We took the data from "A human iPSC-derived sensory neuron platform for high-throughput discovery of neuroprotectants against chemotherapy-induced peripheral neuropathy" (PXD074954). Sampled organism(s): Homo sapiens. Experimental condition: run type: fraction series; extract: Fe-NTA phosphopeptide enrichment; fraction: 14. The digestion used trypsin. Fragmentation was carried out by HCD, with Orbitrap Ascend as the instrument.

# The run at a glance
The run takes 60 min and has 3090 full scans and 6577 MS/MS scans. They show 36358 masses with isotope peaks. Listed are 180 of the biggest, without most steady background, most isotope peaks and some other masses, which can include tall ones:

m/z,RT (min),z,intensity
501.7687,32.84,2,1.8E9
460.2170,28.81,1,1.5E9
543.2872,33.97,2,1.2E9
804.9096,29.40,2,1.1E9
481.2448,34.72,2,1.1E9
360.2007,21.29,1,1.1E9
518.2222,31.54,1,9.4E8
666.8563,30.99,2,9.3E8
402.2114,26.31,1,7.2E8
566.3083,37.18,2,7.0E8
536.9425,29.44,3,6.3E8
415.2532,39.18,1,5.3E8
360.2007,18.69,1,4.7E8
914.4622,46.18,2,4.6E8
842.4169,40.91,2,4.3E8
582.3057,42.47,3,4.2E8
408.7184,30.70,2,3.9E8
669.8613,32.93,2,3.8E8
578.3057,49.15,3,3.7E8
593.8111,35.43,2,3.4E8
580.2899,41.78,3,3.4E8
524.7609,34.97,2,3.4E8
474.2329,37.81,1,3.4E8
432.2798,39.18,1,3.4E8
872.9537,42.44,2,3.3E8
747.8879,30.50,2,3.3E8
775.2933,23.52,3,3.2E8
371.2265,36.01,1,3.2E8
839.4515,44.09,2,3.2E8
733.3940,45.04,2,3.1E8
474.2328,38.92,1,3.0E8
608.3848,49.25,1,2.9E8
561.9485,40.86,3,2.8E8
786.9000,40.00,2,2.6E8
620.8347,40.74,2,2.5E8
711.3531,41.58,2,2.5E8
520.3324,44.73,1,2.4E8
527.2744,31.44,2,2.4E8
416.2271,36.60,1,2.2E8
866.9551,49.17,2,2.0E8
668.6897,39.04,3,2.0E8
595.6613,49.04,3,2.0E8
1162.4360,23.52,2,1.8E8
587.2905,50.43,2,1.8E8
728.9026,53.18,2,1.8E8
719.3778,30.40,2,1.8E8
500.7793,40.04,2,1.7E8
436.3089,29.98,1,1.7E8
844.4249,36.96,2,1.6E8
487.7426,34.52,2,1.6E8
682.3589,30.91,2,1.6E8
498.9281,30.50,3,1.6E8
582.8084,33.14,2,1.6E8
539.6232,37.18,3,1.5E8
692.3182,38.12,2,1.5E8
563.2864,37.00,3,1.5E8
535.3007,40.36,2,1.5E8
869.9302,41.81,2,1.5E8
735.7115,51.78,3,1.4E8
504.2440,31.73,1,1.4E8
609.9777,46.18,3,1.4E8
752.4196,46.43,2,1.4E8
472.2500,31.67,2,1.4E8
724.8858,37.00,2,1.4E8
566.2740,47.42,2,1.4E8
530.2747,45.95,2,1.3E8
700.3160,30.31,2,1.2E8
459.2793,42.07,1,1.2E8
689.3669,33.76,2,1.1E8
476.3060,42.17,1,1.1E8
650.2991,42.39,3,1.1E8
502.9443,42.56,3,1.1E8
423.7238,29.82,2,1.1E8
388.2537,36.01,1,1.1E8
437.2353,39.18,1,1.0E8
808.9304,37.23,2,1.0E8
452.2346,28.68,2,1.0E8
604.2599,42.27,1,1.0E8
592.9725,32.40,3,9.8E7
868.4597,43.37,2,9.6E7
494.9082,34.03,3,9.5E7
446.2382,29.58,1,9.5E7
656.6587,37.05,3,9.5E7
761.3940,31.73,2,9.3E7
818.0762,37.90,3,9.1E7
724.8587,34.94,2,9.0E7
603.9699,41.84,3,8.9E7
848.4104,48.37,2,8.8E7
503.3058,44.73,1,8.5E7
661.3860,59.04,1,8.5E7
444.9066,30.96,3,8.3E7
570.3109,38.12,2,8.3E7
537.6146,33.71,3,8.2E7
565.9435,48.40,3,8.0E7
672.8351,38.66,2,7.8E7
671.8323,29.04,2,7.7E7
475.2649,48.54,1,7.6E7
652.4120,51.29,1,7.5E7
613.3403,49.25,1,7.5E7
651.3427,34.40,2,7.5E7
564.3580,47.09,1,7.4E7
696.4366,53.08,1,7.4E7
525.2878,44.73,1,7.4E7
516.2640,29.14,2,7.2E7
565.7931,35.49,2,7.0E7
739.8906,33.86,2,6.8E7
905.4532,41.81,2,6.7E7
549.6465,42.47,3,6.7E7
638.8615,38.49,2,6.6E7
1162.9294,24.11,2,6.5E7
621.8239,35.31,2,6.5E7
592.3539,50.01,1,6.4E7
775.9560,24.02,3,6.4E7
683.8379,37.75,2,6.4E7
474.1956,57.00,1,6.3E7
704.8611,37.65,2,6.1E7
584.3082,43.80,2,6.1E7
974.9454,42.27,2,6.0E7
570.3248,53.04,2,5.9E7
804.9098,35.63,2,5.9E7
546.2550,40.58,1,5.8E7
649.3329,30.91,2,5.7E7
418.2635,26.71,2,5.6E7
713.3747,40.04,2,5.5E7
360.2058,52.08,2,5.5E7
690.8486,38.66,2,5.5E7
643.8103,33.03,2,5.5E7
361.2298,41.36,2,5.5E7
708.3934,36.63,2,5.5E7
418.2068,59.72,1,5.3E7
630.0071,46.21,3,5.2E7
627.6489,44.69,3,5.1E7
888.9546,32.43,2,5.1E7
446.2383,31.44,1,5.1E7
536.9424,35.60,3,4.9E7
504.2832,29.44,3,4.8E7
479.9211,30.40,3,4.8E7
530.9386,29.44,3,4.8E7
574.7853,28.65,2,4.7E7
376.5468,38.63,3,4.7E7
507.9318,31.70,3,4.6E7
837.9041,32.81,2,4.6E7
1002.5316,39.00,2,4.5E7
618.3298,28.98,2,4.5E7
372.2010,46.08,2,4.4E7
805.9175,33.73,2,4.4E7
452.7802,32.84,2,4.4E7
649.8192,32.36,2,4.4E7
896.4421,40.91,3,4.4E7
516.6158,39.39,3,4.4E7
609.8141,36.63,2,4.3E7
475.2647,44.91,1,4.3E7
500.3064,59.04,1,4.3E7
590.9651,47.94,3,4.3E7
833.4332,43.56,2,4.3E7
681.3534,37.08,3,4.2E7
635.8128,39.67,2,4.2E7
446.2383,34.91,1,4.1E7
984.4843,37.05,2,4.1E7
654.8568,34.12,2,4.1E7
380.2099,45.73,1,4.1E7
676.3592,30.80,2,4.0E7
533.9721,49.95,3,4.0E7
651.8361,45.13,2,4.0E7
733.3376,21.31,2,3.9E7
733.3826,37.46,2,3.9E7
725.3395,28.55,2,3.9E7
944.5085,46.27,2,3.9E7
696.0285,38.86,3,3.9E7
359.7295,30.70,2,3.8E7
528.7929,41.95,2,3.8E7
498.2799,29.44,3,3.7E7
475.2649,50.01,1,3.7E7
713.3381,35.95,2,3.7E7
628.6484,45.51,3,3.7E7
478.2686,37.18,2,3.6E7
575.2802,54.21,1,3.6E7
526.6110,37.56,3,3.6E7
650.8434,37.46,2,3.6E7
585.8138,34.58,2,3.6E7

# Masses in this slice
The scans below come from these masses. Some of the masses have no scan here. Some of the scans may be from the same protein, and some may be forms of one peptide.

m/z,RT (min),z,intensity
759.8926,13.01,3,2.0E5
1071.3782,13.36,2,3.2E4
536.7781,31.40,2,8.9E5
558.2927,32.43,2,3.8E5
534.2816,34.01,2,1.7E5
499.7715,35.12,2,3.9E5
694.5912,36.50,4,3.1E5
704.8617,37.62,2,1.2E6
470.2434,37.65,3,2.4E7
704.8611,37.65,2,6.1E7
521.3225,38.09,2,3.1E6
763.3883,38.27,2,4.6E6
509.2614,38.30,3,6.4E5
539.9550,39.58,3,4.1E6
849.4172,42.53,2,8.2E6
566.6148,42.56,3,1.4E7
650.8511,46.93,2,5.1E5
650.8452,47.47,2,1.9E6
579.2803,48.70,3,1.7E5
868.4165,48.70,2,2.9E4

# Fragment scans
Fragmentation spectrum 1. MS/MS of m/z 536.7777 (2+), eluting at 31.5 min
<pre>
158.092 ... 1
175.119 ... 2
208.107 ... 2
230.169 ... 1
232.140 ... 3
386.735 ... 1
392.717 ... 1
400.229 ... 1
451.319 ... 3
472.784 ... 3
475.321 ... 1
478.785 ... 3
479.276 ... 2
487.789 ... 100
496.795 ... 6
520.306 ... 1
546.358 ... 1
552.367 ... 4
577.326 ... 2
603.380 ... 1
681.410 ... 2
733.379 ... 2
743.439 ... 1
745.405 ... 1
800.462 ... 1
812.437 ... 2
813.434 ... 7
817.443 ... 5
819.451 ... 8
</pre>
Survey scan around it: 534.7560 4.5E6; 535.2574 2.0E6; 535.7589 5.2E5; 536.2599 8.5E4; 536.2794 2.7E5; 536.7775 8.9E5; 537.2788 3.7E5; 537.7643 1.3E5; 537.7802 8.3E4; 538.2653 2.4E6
Sequence: [TMTpro]-GLAGAS[Phospho]GR (very strong)
Peak assignments:
175.12	y1
232.14	y2
475.32	b2
546.36	b3
603.38	b4
158.09	y1-NH3
743.44	b6-H3PO4
800.46	b7-H3PO4
487.79	precursor-H3PO4(2+)

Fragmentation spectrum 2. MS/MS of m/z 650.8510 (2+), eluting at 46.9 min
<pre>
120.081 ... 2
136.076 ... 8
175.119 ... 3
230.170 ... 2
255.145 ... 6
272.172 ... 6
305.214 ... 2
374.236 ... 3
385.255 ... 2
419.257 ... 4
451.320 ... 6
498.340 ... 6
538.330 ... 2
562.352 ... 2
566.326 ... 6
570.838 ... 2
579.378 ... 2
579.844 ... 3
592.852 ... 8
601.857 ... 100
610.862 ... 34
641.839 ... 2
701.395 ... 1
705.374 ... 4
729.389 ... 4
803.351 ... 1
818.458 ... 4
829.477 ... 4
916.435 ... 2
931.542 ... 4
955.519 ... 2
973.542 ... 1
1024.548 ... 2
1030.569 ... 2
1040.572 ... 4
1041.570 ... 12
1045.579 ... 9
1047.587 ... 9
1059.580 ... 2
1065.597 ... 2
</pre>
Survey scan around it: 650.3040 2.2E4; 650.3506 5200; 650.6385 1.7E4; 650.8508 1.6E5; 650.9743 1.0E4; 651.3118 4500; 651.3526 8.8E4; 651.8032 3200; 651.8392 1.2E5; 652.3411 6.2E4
Sequence: [TMTpro]-S[Phospho]TTELLPR (strong)
Peak assignments:
175.12	y1
272.17	y2
385.26	y3
498.34	y4
829.48	y7
803.35	b4
916.44	b5
255.15	y2-NH3
705.37	b4-H3PO4
818.46	b5-H3PO4
931.54	b6-H3PO4
601.86	precursor-H3PO4(2+)
641.84	precursor-H2O(2+)
305.21	whole tag

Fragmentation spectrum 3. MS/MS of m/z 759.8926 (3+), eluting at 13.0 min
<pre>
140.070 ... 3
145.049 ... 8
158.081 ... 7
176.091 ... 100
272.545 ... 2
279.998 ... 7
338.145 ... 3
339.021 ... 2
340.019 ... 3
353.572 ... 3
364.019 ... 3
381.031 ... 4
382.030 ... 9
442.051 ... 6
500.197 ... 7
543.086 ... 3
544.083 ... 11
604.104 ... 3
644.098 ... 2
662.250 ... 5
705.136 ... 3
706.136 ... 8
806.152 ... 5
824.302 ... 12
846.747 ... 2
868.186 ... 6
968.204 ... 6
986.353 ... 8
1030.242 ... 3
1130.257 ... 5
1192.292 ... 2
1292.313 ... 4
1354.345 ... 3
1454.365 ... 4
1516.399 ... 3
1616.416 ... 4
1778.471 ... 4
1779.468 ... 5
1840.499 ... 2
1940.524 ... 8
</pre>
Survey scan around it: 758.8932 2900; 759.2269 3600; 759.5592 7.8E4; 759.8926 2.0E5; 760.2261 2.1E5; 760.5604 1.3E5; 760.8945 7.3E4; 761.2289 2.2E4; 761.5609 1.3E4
Sequence: unknown

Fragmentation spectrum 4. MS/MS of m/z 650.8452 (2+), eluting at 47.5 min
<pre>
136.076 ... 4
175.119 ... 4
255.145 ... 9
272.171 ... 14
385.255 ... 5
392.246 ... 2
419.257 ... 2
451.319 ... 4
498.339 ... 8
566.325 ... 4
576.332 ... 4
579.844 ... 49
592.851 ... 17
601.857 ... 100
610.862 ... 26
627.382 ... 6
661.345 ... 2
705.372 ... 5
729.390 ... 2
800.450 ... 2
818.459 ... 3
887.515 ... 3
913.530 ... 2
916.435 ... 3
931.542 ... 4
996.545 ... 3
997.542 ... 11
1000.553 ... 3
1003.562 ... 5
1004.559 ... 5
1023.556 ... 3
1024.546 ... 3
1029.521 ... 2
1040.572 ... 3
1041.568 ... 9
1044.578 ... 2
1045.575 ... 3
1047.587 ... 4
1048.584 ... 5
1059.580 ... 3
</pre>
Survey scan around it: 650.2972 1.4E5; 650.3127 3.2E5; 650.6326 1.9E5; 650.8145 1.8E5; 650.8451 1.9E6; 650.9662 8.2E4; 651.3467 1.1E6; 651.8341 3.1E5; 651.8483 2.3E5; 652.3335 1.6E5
Same precursor as scan 2. A modification may sit on another residue here, which would move the fragments between the two sites. The peaks in common include scan 2's b5, y1, y2, y3 and y4.
Sequence: [TMTpro]-STT[Phospho]ELLPR (weak); [TMTpro]-ST[Phospho]TELLPR (very weak); [TMTpro]-S[Phospho]TTELLPR (very weak)
Localization is not certain.
Peak assignments (best match):
175.12	y1
272.17	y2
385.26	y3
498.34	y4
627.38	y5
392.25	b1
916.44	b5
1029.52	b6
255.15	y2-NH3
576.33	b3-H3PO4
705.37	b4-H3PO4
818.46	b5-H3PO4
931.54	b6-H3PO4
601.86	precursor-H3PO4(2+)

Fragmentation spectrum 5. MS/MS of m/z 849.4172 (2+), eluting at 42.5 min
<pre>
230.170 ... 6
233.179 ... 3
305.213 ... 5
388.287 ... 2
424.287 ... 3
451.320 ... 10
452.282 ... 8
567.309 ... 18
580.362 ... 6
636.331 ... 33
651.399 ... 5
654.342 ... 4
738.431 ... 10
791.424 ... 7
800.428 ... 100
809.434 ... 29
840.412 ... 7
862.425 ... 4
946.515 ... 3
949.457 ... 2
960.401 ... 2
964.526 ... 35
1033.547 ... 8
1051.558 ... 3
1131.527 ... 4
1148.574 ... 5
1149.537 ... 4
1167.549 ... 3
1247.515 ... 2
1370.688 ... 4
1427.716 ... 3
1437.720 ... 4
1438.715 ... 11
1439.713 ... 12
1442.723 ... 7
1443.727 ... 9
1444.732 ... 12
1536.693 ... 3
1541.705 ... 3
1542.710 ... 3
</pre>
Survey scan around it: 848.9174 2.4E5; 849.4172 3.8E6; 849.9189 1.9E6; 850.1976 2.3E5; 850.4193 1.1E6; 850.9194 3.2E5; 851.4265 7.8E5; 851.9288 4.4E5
Sequence: [TMTpro]-FDS[Phospho]PESAEK[TMTpro] (very strong)
Peak assignments:
451.32	y1
580.36	y2
651.40	y3
738.43	y4
964.53	y6
1131.53	y7
452.28	b1
567.31	b2
960.40	b5
1247.52	b8
946.52	y6-H2O
1033.55	y7-H3PO4
1148.57	y8-H3PO4
636.33	b3-H3PO4
862.43	b5-H3PO4
949.46	b6-H3PO4
1149.54	b8-H3PO4
424.29	a1
800.43	precursor-H3PO4(2+)
840.41	precursor-H2O(2+)
305.21	whole tag

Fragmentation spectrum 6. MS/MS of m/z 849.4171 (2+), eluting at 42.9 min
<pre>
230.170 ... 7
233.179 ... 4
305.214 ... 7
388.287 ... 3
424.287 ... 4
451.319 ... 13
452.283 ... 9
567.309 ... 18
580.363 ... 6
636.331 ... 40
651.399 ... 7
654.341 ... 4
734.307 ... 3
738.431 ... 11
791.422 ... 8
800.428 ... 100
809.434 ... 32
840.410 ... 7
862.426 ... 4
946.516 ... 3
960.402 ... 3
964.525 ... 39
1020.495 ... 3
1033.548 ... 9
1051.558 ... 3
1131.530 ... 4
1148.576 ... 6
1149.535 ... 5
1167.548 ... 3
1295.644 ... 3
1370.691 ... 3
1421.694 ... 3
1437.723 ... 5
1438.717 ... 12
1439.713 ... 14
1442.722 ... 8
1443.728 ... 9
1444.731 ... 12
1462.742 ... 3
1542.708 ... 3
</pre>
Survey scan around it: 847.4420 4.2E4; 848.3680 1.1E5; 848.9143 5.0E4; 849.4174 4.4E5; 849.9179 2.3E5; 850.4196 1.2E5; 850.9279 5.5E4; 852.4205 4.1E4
Same precursor as scan 5 and at about the same time. The peaks in common include that scan's b2, b5, y1, y2, y3, y4, y6 and y7.
Sequence: [TMTpro]-FDS[Phospho]PESAEK[TMTpro] (very strong)
Peak assignments:
451.32	y1
580.36	y2
651.40	y3
738.43	y4
964.53	y6
1131.53	y7
452.28	b1
567.31	b2
734.31	b3
960.40	b5
946.52	y6-H2O
1033.55	y7-H3PO4
1148.58	y8-H3PO4
636.33	b3-H3PO4
862.43	b5-H3PO4
1020.50	b7-H3PO4
1149.54	b8-H3PO4
424.29	a1
800.43	precursor-H3PO4(2+)
840.41	precursor-H2O(2+)
305.21	whole tag

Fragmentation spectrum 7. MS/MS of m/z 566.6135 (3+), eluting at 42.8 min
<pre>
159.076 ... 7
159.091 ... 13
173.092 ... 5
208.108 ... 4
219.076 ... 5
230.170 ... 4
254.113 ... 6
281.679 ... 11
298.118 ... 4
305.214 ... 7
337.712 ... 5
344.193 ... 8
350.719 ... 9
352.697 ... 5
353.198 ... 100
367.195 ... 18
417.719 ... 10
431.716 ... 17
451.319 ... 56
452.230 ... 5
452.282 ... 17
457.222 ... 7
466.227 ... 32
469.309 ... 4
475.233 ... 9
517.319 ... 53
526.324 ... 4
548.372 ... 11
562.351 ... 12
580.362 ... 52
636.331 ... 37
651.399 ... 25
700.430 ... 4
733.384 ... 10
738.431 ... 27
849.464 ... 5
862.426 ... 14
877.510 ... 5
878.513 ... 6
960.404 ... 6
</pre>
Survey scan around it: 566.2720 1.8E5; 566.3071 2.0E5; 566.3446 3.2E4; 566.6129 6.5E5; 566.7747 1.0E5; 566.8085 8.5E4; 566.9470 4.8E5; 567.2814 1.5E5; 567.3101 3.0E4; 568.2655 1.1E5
The same neutral mass as scan 6, in a different charge state and at about the same time. The peaks in common include scan 6's b1, b5, y1, y2, y3 and y4.
Sequence: [TMTpro]-FDS[Phospho]PESAEK[TMTpro] (very strong)
Peak assignments:
451.32	y1
580.36	y2
651.40	y3
738.43	y4
452.28	b1
960.40	b5
562.35	y2-H2O
281.68	y2-H2O(2+)
849.46	y5-H2O
636.33	b3-H3PO4
733.38	b4-H3PO4
862.43	b5-H3PO4
159.08	int(SA)
305.21	whole tag

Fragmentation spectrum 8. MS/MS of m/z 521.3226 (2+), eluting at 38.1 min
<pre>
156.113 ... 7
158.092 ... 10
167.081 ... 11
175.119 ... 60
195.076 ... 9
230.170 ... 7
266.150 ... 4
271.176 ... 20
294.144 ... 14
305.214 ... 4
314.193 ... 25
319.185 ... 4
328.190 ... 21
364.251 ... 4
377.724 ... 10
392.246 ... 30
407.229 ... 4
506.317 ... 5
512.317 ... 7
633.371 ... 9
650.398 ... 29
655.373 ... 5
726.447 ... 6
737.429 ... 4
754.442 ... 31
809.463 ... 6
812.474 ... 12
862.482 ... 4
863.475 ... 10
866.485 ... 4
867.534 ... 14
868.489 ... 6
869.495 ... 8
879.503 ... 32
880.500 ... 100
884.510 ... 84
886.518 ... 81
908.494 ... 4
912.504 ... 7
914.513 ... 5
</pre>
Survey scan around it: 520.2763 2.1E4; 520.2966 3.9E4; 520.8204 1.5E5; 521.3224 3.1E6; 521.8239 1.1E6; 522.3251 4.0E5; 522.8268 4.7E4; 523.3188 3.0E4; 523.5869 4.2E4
Sequence: [TMTpro]-SPS[Dehydrated]PVLR (strong)
Peak assignments:
175.12	y1
650.40	y6
392.25	b1
655.37	b4
754.44	b5
158.09	y1-NH3
271.18	y2-NH3
633.37	y6-NH3
364.25	a1
726.45	a5
512.32	precursor-H2O(2+)
266.15	int(S[Dehydrated]PV)
305.21	whole tag

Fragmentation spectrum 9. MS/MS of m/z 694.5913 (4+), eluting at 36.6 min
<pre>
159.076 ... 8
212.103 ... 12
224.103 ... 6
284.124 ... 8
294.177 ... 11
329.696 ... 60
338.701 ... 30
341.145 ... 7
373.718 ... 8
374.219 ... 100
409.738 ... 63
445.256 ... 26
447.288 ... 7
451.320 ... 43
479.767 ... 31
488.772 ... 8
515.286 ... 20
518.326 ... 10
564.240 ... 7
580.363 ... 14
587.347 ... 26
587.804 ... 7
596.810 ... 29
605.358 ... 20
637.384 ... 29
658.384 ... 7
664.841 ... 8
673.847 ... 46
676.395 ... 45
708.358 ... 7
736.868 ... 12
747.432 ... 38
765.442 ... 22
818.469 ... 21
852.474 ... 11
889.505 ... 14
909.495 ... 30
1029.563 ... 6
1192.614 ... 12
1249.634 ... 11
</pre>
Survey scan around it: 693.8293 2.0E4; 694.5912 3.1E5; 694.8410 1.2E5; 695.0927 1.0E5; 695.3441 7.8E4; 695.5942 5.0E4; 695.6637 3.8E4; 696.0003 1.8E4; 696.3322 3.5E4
Sequence: [TMTpro]-AAASAAAASAASGS[Phospho]PGPGEGSAGGEK[TMTpro] (moderate); [TMTpro]-AAASAAAAS[Phospho]AASGSPGPGEGSAGGEK[TMTpro] (very weak)
Localization is not certain.
Peak assignments (best match):
451.32	y1
580.36	y2
637.38	y3
765.44	y5
852.47	y6
909.50	y7
1192.61	y10
596.81	y10(2+)
1249.63	y11
673.85	y12(2+)
447.29	b2
518.33	b3
605.36	b4
676.40	b5
747.43	b6
818.47	b7
889.51	b8
338.70	y4-H2O(2+)
374.22	y5-H2O(2+)
587.80	y10-H2O(2+)
664.84	y12-H2O(2+)
708.36	y13-H3PO4(2+)
736.87	y14-H3PO4(2+)
587.35	b4-H2O
658.38	b5-H2O
1029.56	b10-H2O
159.08	int(AS)
212.10	int(GPG)
284.12	int(PGE)
341.15	int(GPGE)

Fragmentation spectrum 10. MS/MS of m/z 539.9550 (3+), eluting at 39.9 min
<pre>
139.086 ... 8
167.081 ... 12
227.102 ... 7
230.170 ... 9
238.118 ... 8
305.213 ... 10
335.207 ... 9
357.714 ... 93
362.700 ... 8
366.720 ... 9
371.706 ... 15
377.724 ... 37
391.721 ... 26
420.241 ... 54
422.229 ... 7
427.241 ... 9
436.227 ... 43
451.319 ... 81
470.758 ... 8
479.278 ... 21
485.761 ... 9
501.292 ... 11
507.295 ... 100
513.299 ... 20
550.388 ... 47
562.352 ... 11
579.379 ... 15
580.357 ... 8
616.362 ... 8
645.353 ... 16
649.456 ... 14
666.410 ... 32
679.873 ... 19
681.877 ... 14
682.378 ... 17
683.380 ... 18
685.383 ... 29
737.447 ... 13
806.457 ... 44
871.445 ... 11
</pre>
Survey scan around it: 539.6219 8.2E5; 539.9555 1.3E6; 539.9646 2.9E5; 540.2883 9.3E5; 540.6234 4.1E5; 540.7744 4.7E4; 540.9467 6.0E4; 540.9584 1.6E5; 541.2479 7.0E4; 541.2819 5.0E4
Sequence: [TMTpro]-DPVS[Phospho]PASQK[TMTpro] as its M+1 isotope (strong)
Peak assignments:
451.32	y1
579.38	y2
666.41	y3
737.45	y4
420.24	b1
616.36	b3
562.35	y2-NH3
685.38	b4-H3PO4
305.21	whole tag

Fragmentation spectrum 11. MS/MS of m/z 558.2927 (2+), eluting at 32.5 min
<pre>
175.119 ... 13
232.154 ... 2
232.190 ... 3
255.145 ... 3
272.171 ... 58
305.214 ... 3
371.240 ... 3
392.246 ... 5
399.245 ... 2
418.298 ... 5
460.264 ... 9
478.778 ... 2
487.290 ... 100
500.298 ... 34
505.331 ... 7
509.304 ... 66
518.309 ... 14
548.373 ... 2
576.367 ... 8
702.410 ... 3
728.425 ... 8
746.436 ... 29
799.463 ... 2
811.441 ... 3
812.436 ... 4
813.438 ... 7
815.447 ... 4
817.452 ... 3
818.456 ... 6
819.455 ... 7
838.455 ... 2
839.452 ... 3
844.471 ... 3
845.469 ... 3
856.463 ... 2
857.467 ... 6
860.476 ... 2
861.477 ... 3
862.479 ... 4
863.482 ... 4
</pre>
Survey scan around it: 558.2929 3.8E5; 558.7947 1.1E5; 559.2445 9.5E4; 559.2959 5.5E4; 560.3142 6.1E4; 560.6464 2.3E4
Sequence: [TMTpro]-ITGTS[Phospho]PR (strong)
Peak assignments:
175.12	y1
272.17	y2
418.30	b1
576.37	b3
255.15	y2-NH3
746.44	b5-H3PO4
548.37	a3
509.30	precursor-H3PO4(2+)
305.21	whole tag

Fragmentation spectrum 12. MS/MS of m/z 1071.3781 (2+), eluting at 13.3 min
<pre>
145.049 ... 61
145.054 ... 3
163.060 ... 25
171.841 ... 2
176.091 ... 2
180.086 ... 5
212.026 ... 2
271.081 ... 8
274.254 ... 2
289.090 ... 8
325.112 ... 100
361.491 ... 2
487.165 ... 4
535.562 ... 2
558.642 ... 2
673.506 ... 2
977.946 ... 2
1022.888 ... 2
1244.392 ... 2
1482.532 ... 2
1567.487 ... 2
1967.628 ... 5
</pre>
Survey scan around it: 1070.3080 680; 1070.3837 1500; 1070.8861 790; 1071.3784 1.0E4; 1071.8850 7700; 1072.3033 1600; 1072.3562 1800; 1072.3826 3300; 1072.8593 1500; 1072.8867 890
Sequence: no reliable match

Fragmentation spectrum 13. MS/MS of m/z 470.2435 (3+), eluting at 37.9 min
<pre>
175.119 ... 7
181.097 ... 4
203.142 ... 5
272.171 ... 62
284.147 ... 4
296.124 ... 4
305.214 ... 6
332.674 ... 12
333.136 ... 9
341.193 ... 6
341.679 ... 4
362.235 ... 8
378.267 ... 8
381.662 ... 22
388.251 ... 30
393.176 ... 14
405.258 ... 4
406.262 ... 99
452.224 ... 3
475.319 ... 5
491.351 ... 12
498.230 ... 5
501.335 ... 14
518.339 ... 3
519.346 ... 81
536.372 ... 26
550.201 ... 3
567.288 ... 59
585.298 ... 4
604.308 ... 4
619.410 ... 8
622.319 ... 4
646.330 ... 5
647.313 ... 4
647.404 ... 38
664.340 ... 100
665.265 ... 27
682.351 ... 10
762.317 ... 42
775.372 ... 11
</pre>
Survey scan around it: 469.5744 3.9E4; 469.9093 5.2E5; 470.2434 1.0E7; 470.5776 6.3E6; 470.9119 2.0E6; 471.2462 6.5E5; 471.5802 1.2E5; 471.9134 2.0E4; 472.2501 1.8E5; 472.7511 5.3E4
Sequence: [TMTpro]-TLQPPES[Phospho]PR (very strong)
Peak assignments:
175.12	y1
272.17	y2
665.27	y5
333.14	y5(2+)
762.32	y6
381.66	y6(2+)
406.26	b1
519.35	b2
647.40	b3
341.19	y3-H3PO4
550.20	y4-H2O
567.29	y5-H3PO4
284.15	y5-H3PO4(2+)
664.34	y6-H3PO4
332.67	y6-H3PO4(2+)
501.34	b2-H2O
378.27	a1
491.35	a2
619.41	a3
305.21	whole tag

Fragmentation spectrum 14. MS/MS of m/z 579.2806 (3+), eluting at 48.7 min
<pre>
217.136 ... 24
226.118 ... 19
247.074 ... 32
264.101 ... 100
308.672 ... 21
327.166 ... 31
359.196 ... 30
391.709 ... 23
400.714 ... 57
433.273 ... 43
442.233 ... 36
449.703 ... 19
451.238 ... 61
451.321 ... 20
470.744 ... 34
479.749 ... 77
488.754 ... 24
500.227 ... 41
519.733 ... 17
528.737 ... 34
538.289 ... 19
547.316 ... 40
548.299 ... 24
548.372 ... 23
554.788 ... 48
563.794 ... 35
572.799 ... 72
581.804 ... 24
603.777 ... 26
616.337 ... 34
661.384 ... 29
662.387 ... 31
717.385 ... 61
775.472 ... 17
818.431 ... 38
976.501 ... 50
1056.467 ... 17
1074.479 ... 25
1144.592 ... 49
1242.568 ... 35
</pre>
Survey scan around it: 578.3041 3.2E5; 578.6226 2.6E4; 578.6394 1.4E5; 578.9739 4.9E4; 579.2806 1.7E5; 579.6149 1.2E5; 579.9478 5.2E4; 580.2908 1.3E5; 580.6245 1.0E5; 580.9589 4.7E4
Sequence: [TMTpro]-QNS[Phospho]TTTGVSVIMN (strong)
Peak assignments:
264.10	y2
433.27	b1
547.32	b2
1074.48	b7
247.07	y2-NH3
616.34	b3-H3PO4
717.39	b4-H3PO4
818.43	b5-H3PO4
976.50	b7-H3PO4
1056.47	b7-H2O
1242.57	b9-H2O
359.20	int(TTGV)

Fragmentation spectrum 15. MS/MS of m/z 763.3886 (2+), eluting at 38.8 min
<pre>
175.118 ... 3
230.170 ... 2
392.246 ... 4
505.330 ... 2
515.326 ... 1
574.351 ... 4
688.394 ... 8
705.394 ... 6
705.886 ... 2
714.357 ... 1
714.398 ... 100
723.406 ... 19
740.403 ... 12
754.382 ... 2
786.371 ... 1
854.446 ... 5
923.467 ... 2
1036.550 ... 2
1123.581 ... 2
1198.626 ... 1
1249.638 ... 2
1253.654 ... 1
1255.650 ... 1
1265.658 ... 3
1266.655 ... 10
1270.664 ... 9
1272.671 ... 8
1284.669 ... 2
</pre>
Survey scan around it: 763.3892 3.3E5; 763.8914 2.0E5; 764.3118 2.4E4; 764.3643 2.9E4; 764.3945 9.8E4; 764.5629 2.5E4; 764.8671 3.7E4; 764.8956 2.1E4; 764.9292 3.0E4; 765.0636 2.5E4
Sequence: [TMTpro]-SIS[Phospho]NPPGSNLR (very strong)
Peak assignments:
175.12	y1
740.40	y7
854.45	y8
392.25	b1
505.33	b2
786.37	b4
923.47	y9-H3PO4
1036.55	y10-H3PO4
574.35	b3-H3PO4
688.39	b4-H3PO4
714.40	precursor-H3PO4(2+)
754.38	precursor-H2O(2+)

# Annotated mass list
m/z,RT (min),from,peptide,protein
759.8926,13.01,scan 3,no label,-
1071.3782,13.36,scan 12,no label,-
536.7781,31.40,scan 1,[TMTpro]-GLAGAS[Phospho]GR,PHLDB1
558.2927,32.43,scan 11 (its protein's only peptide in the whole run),[TMTpro]-ITGTS[Phospho]PR,MXRA5 (rests on one peptide)
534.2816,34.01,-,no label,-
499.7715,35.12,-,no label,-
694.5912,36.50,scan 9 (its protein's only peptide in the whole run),[TMTpro]-AAASAAAASAASGS[Phospho]PGPGEGSAGGEK[TMTpro] (site uncertain),TRIM28 (rests on one peptide)
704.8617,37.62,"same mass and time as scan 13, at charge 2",[TMTpro]-TLQPPES[Phospho]PR,PHLDB1
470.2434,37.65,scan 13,[TMTpro]-TLQPPES[Phospho]PR,PHLDB1
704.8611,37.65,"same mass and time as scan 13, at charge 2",[TMTpro]-TLQPPES[Phospho]PR,PHLDB1
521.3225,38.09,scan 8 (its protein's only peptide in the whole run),[TMTpro]-SPS[Dehydrated]PVLR,EIF4G3 (rests on one peptide)
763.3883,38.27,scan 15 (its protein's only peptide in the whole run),[TMTpro]-SIS[Phospho]NPPGSNLR,WNK1 (rests on one peptide)
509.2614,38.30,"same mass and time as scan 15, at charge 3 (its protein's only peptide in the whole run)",[TMTpro]-SIS[Phospho]NPPGSNLR,WNK1 (rests on one peptide)
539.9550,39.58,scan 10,[TMTpro]-DPVS[Phospho]PASQK[TMTpro] as its M+1 isotope,TP53BP1
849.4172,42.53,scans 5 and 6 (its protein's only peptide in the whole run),[TMTpro]-FDS[Phospho]PESAEK[TMTpro],MYEF2 (rests on one peptide)
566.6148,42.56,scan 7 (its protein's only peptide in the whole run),[TMTpro]-FDS[Phospho]PESAEK[TMTpro],MYEF2 (rests on one peptide)
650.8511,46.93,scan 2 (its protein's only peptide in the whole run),[TMTpro]-S[Phospho]TTELLPR,PRKD2 (rests on one peptide)
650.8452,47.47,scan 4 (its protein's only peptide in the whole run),[TMTpro]-STT[Phospho]ELLPR (site uncertain),PRKD2 (rests on one peptide)
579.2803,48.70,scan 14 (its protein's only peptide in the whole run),[TMTpro]-QNS[Phospho]TTTGVSVIMN,DCLK2 (rests on one peptide)
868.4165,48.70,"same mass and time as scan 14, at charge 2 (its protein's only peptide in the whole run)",[TMTpro]-QNS[Phospho]TTTGVSVIMN,DCLK2 (rests on one peptide)

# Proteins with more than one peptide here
- Scans 1 and 13: 2 peptides of Pleckstrin homology-like domain family B member 1 (PHLDB1, Q86UU1). These scans cover residues 437-445 and 656-663 of its 1377 residues.